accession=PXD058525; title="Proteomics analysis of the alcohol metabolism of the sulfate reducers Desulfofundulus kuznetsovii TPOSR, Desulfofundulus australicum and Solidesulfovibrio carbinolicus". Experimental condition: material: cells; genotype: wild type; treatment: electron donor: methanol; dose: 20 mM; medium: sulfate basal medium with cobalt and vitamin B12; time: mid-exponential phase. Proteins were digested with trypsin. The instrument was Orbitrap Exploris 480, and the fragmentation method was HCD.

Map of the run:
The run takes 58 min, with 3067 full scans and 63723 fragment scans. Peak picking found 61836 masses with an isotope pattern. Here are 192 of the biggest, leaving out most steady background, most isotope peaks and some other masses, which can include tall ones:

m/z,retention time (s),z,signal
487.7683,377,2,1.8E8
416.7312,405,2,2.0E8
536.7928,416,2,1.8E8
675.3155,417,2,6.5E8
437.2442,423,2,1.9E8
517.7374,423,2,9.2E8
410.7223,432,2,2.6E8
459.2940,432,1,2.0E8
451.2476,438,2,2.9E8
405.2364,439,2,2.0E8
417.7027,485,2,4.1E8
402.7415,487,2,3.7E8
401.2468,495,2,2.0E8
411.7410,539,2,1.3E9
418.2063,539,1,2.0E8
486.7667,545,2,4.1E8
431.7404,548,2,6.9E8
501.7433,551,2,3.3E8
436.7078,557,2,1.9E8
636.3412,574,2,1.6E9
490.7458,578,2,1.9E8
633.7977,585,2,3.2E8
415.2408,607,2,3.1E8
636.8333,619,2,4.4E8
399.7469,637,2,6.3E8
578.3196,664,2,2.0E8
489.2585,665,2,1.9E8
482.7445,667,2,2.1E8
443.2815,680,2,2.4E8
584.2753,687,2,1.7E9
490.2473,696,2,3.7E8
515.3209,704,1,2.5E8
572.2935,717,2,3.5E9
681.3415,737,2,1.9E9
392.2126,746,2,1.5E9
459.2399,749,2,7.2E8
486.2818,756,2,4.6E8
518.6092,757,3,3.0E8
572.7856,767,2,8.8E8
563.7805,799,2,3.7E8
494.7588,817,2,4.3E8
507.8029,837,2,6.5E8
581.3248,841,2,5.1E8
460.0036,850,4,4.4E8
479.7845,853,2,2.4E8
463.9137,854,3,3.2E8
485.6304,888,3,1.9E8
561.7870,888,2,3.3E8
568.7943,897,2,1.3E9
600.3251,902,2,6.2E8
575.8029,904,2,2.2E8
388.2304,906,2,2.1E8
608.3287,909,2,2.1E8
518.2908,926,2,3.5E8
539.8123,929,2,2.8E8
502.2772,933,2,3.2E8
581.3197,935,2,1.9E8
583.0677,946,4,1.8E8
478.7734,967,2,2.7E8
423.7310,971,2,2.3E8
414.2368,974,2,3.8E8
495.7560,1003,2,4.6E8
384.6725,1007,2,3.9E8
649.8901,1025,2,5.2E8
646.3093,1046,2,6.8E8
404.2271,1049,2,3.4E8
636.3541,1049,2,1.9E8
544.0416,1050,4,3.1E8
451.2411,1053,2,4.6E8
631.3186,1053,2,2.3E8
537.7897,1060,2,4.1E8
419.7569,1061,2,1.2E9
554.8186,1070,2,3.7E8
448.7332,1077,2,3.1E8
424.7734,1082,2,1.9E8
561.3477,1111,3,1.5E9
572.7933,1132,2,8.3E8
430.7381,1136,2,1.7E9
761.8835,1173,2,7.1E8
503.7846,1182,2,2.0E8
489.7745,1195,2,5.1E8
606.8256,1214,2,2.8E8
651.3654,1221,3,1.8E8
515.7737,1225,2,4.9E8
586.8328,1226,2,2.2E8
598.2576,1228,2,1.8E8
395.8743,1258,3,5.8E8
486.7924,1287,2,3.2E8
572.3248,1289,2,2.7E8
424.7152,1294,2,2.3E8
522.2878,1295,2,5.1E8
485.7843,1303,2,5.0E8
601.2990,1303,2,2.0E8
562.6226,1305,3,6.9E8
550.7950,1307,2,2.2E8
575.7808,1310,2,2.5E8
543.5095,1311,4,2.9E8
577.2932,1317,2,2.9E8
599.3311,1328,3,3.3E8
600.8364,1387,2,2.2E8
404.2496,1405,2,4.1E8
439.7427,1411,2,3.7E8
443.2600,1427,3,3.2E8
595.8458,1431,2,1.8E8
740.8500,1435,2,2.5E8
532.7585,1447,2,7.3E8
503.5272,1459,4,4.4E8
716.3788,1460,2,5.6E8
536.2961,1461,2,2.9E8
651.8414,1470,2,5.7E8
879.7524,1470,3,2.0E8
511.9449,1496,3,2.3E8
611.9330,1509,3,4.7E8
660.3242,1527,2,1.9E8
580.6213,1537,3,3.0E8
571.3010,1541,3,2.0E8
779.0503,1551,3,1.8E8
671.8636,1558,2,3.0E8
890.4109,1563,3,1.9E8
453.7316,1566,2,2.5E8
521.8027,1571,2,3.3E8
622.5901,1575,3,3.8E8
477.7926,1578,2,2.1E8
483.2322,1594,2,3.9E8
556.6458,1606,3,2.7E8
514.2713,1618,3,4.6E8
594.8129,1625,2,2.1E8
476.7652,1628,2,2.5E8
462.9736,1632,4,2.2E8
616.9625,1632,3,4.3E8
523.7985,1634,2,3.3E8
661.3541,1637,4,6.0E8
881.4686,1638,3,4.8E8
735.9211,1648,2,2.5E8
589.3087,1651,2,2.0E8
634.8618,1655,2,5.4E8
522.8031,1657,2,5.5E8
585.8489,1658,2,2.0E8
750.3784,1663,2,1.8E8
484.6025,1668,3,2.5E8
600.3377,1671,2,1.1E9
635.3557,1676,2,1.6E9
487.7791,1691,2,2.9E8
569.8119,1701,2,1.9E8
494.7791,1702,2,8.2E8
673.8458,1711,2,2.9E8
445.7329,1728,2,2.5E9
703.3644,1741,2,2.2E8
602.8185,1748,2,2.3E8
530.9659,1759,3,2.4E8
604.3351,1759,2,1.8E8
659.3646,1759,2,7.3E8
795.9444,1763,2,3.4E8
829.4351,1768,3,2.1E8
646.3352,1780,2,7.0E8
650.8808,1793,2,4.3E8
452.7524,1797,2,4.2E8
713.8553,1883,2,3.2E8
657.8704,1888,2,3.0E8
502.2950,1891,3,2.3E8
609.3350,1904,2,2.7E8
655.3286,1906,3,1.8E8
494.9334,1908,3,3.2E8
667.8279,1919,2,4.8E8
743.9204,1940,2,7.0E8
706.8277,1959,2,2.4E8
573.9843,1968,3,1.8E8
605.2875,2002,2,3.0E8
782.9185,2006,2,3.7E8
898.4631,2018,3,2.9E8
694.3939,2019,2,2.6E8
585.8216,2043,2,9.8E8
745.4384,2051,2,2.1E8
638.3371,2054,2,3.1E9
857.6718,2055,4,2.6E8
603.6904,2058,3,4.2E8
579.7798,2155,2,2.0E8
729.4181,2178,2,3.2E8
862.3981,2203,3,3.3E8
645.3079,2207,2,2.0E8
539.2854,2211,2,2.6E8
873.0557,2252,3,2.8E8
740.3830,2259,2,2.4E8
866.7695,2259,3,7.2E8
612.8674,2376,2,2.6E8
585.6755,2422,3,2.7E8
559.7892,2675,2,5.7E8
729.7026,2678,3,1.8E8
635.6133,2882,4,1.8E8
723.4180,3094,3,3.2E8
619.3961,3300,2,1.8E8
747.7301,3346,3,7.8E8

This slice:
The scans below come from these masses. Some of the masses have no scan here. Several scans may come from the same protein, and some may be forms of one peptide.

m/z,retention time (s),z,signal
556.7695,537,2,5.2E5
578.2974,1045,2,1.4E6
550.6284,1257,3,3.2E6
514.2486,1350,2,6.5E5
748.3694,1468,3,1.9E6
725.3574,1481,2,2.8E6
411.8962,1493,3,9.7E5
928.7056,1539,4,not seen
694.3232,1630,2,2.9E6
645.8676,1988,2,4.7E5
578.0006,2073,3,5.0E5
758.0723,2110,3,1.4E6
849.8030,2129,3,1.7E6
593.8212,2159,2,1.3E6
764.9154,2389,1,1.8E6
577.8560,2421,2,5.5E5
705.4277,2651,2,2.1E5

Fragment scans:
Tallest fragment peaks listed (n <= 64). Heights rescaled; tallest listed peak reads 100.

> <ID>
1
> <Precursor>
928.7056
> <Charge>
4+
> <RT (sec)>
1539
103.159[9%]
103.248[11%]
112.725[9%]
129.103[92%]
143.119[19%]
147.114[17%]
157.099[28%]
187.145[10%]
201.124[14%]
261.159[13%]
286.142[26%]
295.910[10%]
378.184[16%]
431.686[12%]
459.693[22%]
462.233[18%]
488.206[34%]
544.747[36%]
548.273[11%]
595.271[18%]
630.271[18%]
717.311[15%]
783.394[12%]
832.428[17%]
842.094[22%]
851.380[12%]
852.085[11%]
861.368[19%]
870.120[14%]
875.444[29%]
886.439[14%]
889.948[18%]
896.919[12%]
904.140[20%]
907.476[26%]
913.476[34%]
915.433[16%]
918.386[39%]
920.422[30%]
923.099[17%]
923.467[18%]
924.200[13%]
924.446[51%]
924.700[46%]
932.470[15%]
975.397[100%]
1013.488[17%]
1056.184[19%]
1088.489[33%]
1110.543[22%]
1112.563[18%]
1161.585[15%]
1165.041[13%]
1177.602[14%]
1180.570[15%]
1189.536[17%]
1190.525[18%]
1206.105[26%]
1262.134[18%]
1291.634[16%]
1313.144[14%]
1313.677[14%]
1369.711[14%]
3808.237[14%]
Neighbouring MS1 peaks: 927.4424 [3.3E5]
Putative peptide: no confident match

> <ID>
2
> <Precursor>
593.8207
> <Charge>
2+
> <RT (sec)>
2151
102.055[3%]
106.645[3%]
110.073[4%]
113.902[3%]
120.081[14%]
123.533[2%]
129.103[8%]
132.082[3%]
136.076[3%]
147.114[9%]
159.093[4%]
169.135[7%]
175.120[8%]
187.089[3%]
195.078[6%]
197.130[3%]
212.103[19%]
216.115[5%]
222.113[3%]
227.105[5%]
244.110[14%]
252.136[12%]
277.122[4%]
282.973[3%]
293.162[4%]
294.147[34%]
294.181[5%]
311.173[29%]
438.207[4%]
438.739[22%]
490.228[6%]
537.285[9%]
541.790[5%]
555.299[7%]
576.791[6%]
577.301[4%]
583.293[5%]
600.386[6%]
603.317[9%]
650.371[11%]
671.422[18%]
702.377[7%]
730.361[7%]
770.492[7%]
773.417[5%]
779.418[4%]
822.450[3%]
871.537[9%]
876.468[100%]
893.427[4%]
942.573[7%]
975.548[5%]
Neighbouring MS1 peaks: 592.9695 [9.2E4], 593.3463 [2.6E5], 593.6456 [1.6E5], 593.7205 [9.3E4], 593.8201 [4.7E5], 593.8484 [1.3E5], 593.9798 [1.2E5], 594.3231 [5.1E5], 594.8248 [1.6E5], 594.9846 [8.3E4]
Putative peptide: NPVPEIGWFK [confident, 99%]
Ions assigned:
| m/z | ion |
|---|---|
| 147.11 | y1 |
| 294.18 | y2 |
| 537.29 | y4 |
| 650.37 | y5 |
| 779.42 | y6 |
| 876.47 | y7 |
| 438.74 | y7 2+ |
| 975.55 | y8 |
| 212.10 | b2 |
| 311.17 | b3 |
| 129.10 | y1-H2O |
| 195.08 | b2-NH3 |
| 293.16 | b3-H2O |
| 294.15 | b3-NH3 |
| 169.14 | PV-CO internal |
| 197.13 | PV internal |
| 216.12 | GW-CO internal |
| 227.11 | PE internal |
| 244.11 | GW internal |
| 583.29 | PEIGW internal |
| 730.36 | PEIGWF internal |
| 102.06 | imm(E) |
| 120.08 | imm(F) |
| 159.09 | imm(W) |

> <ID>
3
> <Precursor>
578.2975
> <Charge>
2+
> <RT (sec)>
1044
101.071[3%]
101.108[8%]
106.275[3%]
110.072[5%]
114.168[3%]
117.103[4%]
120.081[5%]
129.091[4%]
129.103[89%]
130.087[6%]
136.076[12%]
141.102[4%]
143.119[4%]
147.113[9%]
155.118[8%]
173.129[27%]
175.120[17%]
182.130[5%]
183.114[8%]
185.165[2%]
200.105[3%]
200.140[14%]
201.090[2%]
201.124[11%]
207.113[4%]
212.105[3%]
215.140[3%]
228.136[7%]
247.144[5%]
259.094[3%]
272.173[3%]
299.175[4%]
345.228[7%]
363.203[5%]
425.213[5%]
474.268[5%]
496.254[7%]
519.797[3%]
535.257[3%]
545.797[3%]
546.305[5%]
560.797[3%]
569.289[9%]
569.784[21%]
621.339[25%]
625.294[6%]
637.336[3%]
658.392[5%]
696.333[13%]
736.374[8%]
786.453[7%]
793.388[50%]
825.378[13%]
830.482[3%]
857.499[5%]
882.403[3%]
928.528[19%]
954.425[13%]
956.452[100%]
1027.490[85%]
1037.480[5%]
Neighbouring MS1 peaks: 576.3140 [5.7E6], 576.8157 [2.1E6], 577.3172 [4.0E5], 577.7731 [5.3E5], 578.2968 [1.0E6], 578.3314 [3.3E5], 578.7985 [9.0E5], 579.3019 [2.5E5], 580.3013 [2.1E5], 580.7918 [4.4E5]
Putative peptide: KAYGDFEAVR [confident, 99%]
Ions assigned:
| m/z | ion |
|---|---|
| 175.12 | y1 |
| 345.23 | y3 |
| 474.27 | y4 |
| 621.34 | y5 |
| 793.39 | y7 |
| 956.45 | y8 |
| 1027.49 | y9 |
| 200.14 | b2 |
| 363.20 | b3 |
| 535.26 | b5 |
| 882.40 | b8 |
| 182.13 | b2-H2O |
| 183.11 | b2-NH3 |
| 101.11 | a1 |
| 569.29 | precursor-H2O 2+ |
| 569.78 | precursor-NH3 2+ |
| 201.09 | EA internal |
| 120.08 | imm(F) |
| 136.08 | imm(Y) |
Another precursor seems to contribute: VQAAQAAVLER (2+), giving b2 228.14, b3 299.18, y6 658.39, y7 786.45, y9 928.53

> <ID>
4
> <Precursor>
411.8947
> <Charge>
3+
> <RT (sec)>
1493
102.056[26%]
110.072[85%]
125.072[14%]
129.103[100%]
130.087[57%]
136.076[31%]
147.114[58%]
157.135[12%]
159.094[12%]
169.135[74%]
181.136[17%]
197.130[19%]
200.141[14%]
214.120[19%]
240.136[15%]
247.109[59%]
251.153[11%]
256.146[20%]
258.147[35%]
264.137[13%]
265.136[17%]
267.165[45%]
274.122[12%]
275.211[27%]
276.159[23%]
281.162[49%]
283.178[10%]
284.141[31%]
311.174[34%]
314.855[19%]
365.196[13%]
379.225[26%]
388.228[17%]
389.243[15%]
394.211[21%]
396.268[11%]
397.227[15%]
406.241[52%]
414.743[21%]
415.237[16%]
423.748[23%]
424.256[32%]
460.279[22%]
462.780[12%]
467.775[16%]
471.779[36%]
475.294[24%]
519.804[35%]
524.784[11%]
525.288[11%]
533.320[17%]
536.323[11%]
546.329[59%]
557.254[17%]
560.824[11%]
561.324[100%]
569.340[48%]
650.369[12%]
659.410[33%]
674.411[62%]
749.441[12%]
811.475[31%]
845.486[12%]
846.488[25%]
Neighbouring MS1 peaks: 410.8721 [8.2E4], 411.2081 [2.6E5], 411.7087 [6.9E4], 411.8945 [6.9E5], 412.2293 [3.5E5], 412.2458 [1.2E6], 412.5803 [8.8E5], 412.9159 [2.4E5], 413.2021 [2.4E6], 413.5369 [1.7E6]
Putative peptide: QYPWLAAEKK [confident, 99%]
Ions assigned:
| m/z | ion |
|---|---|
| 147.11 | y1 |
| 275.21 | y2 |
| 475.29 | y4 |
| 546.33 | y5 |
| 659.41 | y6 |
| 845.49 | y7 |
| 471.78 | y8 2+ |
| 314.86 | y8 3+ |
| 129.10 | y1-H2O |
| 130.09 | y1-NH3 |
| 414.74 | y7-NH3 2+ |
| 462.78 | y8-H2O 2+ |
| 274.12 | b2-H2O |
| 557.25 | b4-H2O |
| 264.14 | a2 |
| 397.23 | PWL internal |
| 102.06 | imm(E) |
| 136.08 | imm(Y) |
| 159.09 | imm(W) |

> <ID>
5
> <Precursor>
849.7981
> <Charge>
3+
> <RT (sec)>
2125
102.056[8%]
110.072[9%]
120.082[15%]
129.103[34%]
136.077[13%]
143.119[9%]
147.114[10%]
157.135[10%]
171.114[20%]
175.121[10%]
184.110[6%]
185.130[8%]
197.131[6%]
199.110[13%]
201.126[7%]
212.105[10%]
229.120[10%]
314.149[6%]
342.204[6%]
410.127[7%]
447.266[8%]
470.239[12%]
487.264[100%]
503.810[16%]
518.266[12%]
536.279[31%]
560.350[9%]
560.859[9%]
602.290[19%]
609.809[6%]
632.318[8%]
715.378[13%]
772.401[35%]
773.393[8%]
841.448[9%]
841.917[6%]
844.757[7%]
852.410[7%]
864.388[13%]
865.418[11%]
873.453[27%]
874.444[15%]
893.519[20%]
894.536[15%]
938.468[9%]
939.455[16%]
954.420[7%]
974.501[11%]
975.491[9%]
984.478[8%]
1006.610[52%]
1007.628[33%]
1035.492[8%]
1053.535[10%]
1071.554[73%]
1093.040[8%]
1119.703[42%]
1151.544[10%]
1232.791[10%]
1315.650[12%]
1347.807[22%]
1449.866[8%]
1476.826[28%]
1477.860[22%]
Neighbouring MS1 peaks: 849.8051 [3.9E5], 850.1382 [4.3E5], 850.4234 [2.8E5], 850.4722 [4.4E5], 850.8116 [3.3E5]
Putative peptide: AIVNRPELLILDEPTTGLDPQSR [confident, 99%]
Ions assigned:
| m/z | ion |
|---|---|
| 175.12 | y1 |
| 487.26 | y4 |
| 602.29 | y5 |
| 715.38 | y6 |
| 772.40 | y7 |
| 873.45 | y8 |
| 974.50 | y9 |
| 1071.55 | y10 |
| 536.28 | y10 2+ |
| 185.13 | b2 |
| 893.52 | b8 |
| 447.27 | b8 2+ |
| 1006.61 | b9 |
| 503.81 | b9 2+ |
| 1119.70 | b10 |
| 560.35 | b10 2+ |
| 1232.79 | b11 |
| 1347.81 | b12 |
| 1476.83 | b13 |
| 470.24 | y4-NH3 |
| 1053.54 | y10-H2O |
| 157.14 | a2 |
| 143.12 | GL-CO internal |
| 171.11 | GL internal |
| 199.11 | PT internal |
| 201.13 | LD-CO internal |
| 229.12 | LD internal |
| 342.20 | ILD internal |
| 102.06 | imm(E) |

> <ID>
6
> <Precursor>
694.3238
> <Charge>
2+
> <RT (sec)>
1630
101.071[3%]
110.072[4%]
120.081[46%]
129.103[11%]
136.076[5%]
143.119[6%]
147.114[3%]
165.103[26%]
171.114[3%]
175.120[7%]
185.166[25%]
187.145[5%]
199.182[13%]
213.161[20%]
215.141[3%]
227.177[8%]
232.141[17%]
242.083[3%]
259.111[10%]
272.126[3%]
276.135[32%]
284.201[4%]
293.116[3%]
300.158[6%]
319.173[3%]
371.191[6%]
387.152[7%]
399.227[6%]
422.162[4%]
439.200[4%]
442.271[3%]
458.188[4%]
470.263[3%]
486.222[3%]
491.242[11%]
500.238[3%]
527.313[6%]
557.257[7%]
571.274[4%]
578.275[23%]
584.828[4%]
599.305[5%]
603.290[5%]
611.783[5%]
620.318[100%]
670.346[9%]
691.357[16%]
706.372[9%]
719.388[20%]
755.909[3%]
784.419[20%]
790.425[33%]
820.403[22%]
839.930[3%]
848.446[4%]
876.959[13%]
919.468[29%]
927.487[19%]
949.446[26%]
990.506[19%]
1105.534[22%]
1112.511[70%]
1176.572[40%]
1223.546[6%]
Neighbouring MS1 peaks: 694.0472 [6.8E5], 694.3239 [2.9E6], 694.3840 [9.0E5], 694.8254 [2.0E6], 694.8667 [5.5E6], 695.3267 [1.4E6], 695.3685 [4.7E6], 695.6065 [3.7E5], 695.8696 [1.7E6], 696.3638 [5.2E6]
Putative peptide: FQYEELSGGMAR [confident, 99%]
Ions assigned:
| m/z | ion |
|---|---|
| 175.12 | y1 |
| 491.24 | y5 |
| 578.28 | y6 |
| 691.36 | y7 |
| 820.40 | y8 |
| 949.45 | y9 |
| 1112.51 | y10 |
| 276.14 | b2 |
| 439.20 | b3 |
| 1223.55 | y11-NH3 |
| 611.78 | y11-H2O 2+ |
| 259.11 | b2-NH3 |
| 101.07 | imm(Q) |
| 120.08 | imm(F) |
| 136.08 | imm(Y) |
Another precursor seems to contribute: VLADAEAVPGFSGR (2+), giving b2 213.16, y2 232.14, b3 284.20, y3 319.17, b4 399.23, b5 470.26, b6 599.31, y6 620.32, b7 670.35, y7 719.39, y8 790.43, y9 919.47, y10 990.51, y11 1105.53, y12 1176.57

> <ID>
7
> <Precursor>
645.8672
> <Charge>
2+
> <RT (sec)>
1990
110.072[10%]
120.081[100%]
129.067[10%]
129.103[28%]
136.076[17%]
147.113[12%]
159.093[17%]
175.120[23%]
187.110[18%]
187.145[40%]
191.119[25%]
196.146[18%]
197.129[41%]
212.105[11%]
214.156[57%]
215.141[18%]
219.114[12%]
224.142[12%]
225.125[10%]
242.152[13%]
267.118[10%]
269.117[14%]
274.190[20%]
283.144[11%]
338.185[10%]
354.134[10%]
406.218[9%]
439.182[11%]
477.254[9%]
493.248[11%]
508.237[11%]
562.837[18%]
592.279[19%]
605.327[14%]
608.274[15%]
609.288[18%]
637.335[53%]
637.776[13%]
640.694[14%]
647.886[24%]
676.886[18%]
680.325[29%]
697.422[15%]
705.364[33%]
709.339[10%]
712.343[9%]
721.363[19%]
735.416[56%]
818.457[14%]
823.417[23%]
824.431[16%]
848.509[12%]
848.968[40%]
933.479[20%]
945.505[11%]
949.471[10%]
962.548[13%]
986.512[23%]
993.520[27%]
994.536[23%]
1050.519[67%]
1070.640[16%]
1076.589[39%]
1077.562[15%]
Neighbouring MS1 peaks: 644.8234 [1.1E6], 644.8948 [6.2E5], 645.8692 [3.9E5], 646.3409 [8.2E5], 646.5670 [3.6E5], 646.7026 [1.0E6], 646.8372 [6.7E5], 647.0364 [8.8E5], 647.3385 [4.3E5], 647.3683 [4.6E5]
Putative peptide: TLNNLGNLLYR [confident, 99%]
Ions assigned:
| m/z | ion |
|---|---|
| 175.12 | y1 |
| 338.19 | y2 |
| 735.42 | y6 |
| 848.51 | y7 |
| 962.55 | y8 |
| 1076.59 | y9 |
| 215.14 | b2 |
| 197.13 | b2-H2O |
| 187.15 | a2 |
| 136.08 | imm(Y) |
Another precursor seems to contribute: QITDLLDAAGM[Oxidation]K (2+), giving y1 147.11, b2 242.15, y5 493.25, y6 608.27, y7 721.36, y9 949.47, y10 1050.52

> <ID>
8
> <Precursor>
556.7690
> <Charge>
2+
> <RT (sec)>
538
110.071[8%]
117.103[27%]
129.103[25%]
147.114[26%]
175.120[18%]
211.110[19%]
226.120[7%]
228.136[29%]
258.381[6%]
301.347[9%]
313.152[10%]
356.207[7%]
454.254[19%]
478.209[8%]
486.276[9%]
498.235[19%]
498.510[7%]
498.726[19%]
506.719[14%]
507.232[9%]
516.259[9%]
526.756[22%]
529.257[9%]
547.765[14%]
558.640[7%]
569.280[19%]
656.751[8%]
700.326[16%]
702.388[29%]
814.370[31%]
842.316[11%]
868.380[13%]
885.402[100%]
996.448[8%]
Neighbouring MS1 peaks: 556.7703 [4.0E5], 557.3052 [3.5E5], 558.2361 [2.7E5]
Putative peptide: VQANMDAAHR [confident, 99%]
Ions assigned:
| m/z | ion |
|---|---|
| 175.12 | y1 |
| 454.25 | y4 |
| 569.28 | y5 |
| 700.33 | y6 |
| 814.37 | y7 |
| 885.40 | y8 |
| 507.23 | y9 2+ |
| 228.14 | b2 |
| 868.38 | y8-NH3 |
| 996.45 | y9-NH3 |
| 498.24 | y9-H2O 2+ |
| 498.73 | y9-NH3 2+ |
| 211.11 | b2-NH3 |
| 547.77 | precursor-H2O 2+ |
| 110.07 | imm(H) |

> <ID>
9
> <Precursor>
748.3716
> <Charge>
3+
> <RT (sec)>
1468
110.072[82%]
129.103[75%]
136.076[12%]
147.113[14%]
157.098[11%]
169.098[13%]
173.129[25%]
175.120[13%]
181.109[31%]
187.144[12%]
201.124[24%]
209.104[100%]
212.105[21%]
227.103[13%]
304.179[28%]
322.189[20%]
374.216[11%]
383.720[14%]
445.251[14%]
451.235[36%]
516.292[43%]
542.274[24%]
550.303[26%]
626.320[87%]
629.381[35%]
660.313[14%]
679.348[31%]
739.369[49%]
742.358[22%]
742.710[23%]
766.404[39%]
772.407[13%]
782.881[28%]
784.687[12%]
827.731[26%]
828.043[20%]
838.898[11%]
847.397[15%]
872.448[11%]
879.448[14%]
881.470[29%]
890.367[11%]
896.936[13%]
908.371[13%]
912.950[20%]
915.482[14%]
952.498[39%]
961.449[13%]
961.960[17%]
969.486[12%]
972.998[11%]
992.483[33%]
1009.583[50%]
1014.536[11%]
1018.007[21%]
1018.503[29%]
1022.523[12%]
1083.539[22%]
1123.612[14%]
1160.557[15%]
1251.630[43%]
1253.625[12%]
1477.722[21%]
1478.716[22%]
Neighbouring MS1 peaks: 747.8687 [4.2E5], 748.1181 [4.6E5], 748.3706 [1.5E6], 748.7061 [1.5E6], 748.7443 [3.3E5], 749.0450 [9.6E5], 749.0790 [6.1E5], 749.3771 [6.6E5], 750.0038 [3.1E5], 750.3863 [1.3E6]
Putative peptide: HALEVESPEPAMADHLAAAGAR [confident, 99%]
Ions assigned:
| m/z | ion |
|---|---|
| 175.12 | y1 |
| 374.22 | y4 |
| 445.25 | y5 |
| 516.29 | y6 |
| 629.38 | y7 |
| 383.72 | y8 2+ |
| 881.47 | y9 |
| 952.50 | y10 |
| 1083.54 | y11 |
| 542.27 | y11 2+ |
| 1251.63 | y13 |
| 626.32 | y13 2+ |
| 1477.72 | y15 |
| 739.37 | y15 2+ |
| 782.88 | y16 2+ |
| 847.40 | y17 2+ |
| 896.94 | y18 2+ |
| 961.45 | y19 2+ |
| 1018.01 | y20 2+ |
| 209.10 | b2 |
| 322.19 | b3 |
| 451.24 | b4 |
| 550.30 | b5 |
| 679.35 | b6 |
| 992.48 | b9 |
| 1160.56 | b11 |
| 838.90 | y17-NH3 2+ |
| 304.18 | b3-H2O |
| 961.96 | b19-H2O 2+ |
| 181.11 | a2 |
| 742.36 | precursor-H2O 3+ |
| 169.10 | PA internal |
| 227.10 | PE internal |
| 110.07 | imm(H) |
| 1018.50 | y20 2+ 13C |
| 1478.72 | y15 13C |

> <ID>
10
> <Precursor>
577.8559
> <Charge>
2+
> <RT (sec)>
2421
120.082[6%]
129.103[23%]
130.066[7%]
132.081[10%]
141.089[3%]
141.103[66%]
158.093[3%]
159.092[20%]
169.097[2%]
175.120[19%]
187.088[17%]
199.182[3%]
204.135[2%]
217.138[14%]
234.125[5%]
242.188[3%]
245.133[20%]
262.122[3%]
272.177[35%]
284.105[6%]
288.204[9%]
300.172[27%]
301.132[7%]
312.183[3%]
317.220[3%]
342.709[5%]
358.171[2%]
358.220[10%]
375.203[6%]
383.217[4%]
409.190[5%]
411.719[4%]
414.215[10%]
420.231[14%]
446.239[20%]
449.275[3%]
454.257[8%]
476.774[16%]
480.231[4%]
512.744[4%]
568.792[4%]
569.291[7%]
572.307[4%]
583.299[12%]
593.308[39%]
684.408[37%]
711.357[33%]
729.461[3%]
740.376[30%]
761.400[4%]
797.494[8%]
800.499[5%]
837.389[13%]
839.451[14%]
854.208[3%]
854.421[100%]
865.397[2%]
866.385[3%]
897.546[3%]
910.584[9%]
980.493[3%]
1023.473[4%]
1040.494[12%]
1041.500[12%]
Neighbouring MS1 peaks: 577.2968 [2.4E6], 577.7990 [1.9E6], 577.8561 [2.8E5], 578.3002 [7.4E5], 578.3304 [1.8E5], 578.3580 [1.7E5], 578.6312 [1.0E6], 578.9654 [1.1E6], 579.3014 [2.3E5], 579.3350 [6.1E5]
Putative peptide: MLIIPAIDLR [confident, 99%]
Ions assigned:
| m/z | ion |
|---|---|
| 175.12 | y1 |
| 288.20 | y2 |
| 684.41 | y6 |
| 342.71 | y6 2+ |
| 797.49 | y7 |
| 910.58 | y8 |
| 245.13 | b2 |
| 358.22 | b3 |
| 158.09 | y1-NH3 |
| 217.14 | a2 |
Another precursor seems to contribute: LWNFFAAER (2+), giving b2 300.17, y3 375.20, b3 414.22, y4 446.24, y5 593.31, y6 740.38, y7 854.42

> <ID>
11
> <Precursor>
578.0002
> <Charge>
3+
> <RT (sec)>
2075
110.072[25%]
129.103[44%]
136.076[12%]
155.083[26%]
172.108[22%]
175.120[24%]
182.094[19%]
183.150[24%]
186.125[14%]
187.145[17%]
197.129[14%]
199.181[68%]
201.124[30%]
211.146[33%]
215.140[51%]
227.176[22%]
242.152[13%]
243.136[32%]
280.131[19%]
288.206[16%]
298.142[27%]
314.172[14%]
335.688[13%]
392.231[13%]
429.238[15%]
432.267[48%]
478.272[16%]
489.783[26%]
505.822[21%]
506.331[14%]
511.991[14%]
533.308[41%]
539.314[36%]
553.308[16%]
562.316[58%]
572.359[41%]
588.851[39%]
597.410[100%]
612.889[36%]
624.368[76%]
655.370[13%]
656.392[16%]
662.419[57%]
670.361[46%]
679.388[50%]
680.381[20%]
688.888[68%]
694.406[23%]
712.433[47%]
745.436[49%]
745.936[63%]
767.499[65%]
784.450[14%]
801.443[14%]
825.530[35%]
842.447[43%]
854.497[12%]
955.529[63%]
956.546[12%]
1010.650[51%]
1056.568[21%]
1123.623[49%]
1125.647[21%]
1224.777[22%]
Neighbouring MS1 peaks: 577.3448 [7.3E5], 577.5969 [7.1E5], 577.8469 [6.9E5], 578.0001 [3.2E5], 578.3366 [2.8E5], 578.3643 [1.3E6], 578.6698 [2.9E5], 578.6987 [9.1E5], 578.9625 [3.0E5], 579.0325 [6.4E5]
Putative peptide: ELLEAVVDLAPGPRPR [confident, 99%]
Ions assigned:
| m/z | ion |
|---|---|
| 175.12 | y1 |
| 432.27 | y8 2+ |
| 489.78 | y9 2+ |
| 539.31 | y10 2+ |
| 588.85 | y11 2+ |
| 624.37 | y12 2+ |
| 688.89 | y13 2+ |
| 745.44 | y14 2+ |
| 243.14 | b2 |
| 655.37 | b6 |
| 680.38 | y13-NH3 2+ |
| 215.14 | a2 |
| 314.17 | LEA internal |
| 745.94 | y14 2+ 13C |

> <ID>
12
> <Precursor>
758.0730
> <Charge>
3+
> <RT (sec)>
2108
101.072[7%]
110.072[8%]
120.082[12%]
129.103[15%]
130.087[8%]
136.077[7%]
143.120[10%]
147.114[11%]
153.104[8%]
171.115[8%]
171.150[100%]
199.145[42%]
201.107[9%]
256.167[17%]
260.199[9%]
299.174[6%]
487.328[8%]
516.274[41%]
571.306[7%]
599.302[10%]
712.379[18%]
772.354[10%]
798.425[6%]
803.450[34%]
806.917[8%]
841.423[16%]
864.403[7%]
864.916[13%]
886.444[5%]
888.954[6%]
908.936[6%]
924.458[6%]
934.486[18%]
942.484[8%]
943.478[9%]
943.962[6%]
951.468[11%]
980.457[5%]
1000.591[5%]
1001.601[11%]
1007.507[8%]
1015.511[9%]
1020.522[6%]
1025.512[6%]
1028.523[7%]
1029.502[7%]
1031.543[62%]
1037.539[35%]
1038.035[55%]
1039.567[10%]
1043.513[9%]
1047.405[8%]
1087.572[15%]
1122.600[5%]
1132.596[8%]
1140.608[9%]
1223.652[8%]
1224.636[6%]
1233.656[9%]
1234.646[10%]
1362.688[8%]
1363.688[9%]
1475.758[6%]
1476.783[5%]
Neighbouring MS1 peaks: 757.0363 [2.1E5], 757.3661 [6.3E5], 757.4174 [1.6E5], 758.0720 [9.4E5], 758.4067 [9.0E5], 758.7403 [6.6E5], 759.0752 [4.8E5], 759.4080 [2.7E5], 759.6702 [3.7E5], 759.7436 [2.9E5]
Putative peptide: VVGLQYHLETTPMGMQNLIK [confident, 99%]
Ions assigned:
| m/z | ion |
|---|---|
| 147.11 | y1 |
| 260.20 | y2 |
| 487.33 | y4 |
| 803.45 | y7 |
| 934.49 | y8 |
| 1031.54 | y9 |
| 516.27 | y9 2+ |
| 1132.60 | y10 |
| 1233.66 | y11 |
| 1362.69 | y12 |
| 1475.76 | y13 |
| 806.92 | y14 2+ |
| 1037.54 | y18 2+ |
| 199.15 | b2 |
| 256.17 | b3 |
| 1039.57 | b9 |
| 1140.61 | b10 |
| 129.10 | y1-H2O |
| 130.09 | y1-NH3 |
| 943.48 | y16-H2O 2+ |
| 943.96 | y16-NH3 2+ |
| 1028.52 | y18-H2O 2+ |
| 1122.60 | b10-H2O |
| 1223.65 | b11-H2O |
| 1224.64 | b11-NH3 |
| 171.15 | a2 |
| 143.12 | GL-CO internal |
| 171.12 | GL internal |
| 299.17 | GLQ internal |
| 101.07 | imm(Q) |
| 110.07 | imm(H) |
| 136.08 | imm(Y) |
| 1038.04 | y18 2+ 13C |
| 1363.69 | y12 13C |

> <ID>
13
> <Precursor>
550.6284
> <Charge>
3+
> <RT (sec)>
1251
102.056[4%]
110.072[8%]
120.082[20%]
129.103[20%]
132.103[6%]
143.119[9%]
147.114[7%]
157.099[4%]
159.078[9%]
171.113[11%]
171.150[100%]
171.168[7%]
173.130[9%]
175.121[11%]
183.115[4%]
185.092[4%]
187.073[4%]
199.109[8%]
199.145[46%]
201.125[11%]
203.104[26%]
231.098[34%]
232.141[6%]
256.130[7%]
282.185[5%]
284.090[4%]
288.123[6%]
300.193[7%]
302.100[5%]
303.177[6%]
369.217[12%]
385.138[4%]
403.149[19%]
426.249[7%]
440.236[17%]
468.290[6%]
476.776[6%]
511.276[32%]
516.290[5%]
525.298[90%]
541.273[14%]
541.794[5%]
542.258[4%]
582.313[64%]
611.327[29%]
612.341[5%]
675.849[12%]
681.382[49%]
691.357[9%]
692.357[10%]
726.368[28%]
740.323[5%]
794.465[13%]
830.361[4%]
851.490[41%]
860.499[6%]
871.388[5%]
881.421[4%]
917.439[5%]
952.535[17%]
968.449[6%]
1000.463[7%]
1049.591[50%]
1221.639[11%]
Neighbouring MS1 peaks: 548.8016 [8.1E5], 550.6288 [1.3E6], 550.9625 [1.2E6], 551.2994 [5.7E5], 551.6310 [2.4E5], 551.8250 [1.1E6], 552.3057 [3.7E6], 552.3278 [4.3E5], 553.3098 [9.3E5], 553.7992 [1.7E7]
Putative peptide: VVTEGDPTGLVAAHAGR [confident, 99%]
Ions assigned:
| m/z | ion |
|---|---|
| 175.12 | y1 |
| 232.14 | y2 |
| 303.18 | y3 |
| 440.24 | y4 |
| 511.28 | y5 |
| 582.31 | y6 |
| 681.38 | y7 |
| 794.47 | y8 |
| 851.49 | y9 |
| 426.25 | y9 2+ |
| 952.54 | y10 |
| 476.78 | y10 2+ |
| 1049.59 | y11 |
| 525.30 | y11 2+ |
| 1221.64 | y13 |
| 611.33 | y13 2+ |
| 675.85 | y14 2+ |
| 726.37 | y15 2+ |
| 199.15 | b2 |
| 300.19 | b3 |
| 516.29 | y11-H2O 2+ |
| 282.19 | b3-H2O |
| 171.15 | a2 |
| 143.12 | GL-CO internal |
| 159.08 | TG internal |
| 171.11 | GL internal |
| 173.13 | VT-CO internal |
| 183.12 | VT-H2O internal |
| 187.07 | EG internal |
| 199.11 | PT internal |
| 201.13 | VT internal |
| 203.10 | TE-CO internal |
| 231.10 | TE internal |
| 256.13 | PTG internal |
| 284.09 | EGD-H2O internal |
| 302.10 | EGD internal |
| 369.22 | PTGL internal |
| 403.15 | TEGD internal |
| 102.06 | imm(E) |
| 110.07 | imm(H) |

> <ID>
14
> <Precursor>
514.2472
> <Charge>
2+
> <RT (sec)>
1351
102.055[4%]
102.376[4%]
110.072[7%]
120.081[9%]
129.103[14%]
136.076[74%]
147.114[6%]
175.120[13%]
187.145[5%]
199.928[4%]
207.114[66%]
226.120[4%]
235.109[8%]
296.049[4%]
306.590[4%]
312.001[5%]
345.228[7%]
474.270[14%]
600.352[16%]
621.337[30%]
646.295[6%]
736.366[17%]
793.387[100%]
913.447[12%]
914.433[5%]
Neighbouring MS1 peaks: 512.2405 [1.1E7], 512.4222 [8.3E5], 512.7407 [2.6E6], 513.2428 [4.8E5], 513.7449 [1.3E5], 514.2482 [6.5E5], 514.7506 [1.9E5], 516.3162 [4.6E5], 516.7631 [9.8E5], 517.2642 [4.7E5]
Compared with scan 3, the neutral mass is about 128.10 Da lighter. Recurring here: that scan's y1, y3, y4, y5 and y7. Moved by the same mass: scan 3's b3 to 235.11 (b2 here).
Putative peptide: AYGDFEAVR [confident, 99%]
Ions assigned:
| m/z | ion |
|---|---|
| 175.12 | y1 |
| 345.23 | y3 |
| 474.27 | y4 |
| 621.34 | y5 |
| 736.37 | y6 |
| 793.39 | y7 |
| 235.11 | b2 |
| 207.11 | a2 |
| 102.06 | imm(E) |
| 120.08 | imm(F) |
| 136.08 | imm(Y) |

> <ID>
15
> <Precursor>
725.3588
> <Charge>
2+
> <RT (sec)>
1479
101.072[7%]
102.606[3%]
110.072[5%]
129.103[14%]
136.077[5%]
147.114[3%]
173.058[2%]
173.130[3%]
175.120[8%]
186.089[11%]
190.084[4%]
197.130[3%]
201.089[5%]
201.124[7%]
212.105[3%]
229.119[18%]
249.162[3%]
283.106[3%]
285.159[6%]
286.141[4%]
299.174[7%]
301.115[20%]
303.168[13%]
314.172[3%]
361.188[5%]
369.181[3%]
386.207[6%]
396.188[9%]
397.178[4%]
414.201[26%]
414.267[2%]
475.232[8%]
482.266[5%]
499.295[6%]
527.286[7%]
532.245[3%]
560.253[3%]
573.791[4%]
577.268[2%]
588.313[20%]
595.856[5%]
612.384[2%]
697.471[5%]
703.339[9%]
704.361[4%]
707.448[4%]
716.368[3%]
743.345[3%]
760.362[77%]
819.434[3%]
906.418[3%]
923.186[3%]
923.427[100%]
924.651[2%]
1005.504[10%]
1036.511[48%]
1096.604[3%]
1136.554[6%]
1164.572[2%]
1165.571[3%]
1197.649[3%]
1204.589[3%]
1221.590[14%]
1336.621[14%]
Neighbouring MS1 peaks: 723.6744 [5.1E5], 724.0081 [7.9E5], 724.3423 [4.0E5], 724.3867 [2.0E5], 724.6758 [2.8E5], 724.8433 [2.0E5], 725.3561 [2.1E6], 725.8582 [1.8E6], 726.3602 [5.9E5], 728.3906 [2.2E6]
Putative peptide: IDGQLYGDINGER [confident, 99%]
Ions assigned:
| m/z | ion |
|---|---|
| 175.12 | y1 |
| 361.19 | y3 |
| 475.23 | y4 |
| 588.31 | y5 |
| 703.34 | y6 |
| 760.36 | y7 |
| 923.43 | y8 |
| 1036.51 | y9 |
| 1164.57 | y10 |
| 1221.59 | y11 |
| 1336.62 | y12 |
| 229.12 | b2 |
| 286.14 | b3 |
| 414.20 | b4 |
| 527.29 | b5 |
| 396.19 | b4-H2O |
| 397.18 | b4-NH3 |
| 201.12 | a2 |
| 386.21 | a4 |
| 173.06 | DG internal |
| 186.09 | GQ internal |
| 285.16 | ING internal |
| 299.17 | GQL internal |
| 301.12 | DGQ internal |
| 101.07 | imm(Q) |
| 136.08 | imm(Y) |
| 1165.57 | y10 13C |

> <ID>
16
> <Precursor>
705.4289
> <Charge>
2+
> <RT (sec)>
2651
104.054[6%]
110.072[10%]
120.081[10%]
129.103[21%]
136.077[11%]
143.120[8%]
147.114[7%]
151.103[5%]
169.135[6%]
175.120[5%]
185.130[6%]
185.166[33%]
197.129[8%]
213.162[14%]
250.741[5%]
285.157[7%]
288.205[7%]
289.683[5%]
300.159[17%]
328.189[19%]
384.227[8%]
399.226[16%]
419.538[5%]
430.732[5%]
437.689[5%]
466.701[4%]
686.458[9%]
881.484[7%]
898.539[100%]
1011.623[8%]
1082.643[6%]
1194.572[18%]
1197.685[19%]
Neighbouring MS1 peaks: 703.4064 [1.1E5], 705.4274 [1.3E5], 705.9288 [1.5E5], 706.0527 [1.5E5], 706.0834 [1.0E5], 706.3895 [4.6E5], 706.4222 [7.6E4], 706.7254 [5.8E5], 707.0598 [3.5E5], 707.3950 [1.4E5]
Putative peptide: VLDALPDALTILR [confident, 99%]
Ions assigned:
| m/z | ion |
|---|---|
| 175.12 | y1 |
| 288.21 | y2 |
| 686.46 | y6 |
| 898.54 | y8 |
| 1011.62 | y9 |
| 1197.69 | y11 |
| 213.16 | b2 |
| 328.19 | b3 |
| 399.23 | b4 |
| 185.17 | a2 |
| 185.13 | AL internal |
| 300.16 | LDA internal |

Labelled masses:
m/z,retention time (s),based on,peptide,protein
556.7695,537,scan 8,VQANMDAAHR,prfC
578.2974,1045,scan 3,KAYGDFEAVR,ABC transporter (A0A4P6HGR3)
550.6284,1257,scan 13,VVTEGDPTGLVAAHAGR,ABC transporter (A0A4P6HGR3)
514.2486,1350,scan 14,AYGDFEAVR,ABC transporter (A0A4P6HGR3)
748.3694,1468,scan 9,HALEVESPEPAMADHLAAAGAR,ABC transporter (A0A4P6HGR3)
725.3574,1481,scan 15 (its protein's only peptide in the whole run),IDGQLYGDINGER,NADH-quinone oxidoreductase subunit F (A0A4P6HQZ2) (rests on one peptide)
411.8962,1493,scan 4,QYPWLAAEKK,Type 1 glutamine amidotransferase (A0A4P6HNG6)
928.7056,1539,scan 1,unlabelled,-
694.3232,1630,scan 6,FQYEELSGGMAR,ABC transporter (A0A4P6HGR3)
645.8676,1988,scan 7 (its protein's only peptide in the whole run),TLNNLGNLLYR,Uncharacterized protein (A0A4P6HJV3) (rests on one peptide)
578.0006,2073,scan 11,ELLEAVVDLAPGPRPR,prfC
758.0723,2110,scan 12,VVGLQYHLETTPMGMQNLIK,Type 1 glutamine amidotransferase (A0A4P6HNG6)
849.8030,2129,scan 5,AIVNRPELLILDEPTTGLDPQSR,ABC transporter (A0A4P6HGR3)
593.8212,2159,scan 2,NPVPEIGWFK,Type 1 glutamine amidotransferase (A0A4P6HNG6)
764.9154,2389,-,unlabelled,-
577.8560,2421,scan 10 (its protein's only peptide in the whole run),MLIIPAIDLR,hisA (rests on one peptide)
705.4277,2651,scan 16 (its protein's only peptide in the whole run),VLDALPDALTILR,Type II toxin-antitoxin system MqsA family antitoxin (A0A4P6HUX1) (rests on one peptide)

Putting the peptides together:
- Scans 2, 4 and 12: 3 peptides of Type 1 glutamine amidotransferase (C3Y92_16635, A0A4P6HNG6, Solidesulfovibrio carbinolicus). These scans cover residues 62-71, 104-113 and 169-188 of its 231 residues.
- Scans 3, 5, 6, 9, 13 and 14: 6 peptides of ABC transporter (C3Y92_01235, A0A4P6HGR3, Solidesulfovibrio carbinolicus). These scans cover residues 17-26, 136-147, 154-176 and 218-256 of its 307 residues.
- Scans 8 and 11: 2 peptides of Peptide chain release factor 3 (prfC, A0A4P6HGU9, Solidesulfovibrio carbinolicus). These scans cover residues 272-287 and 308-317 of its 539 residues.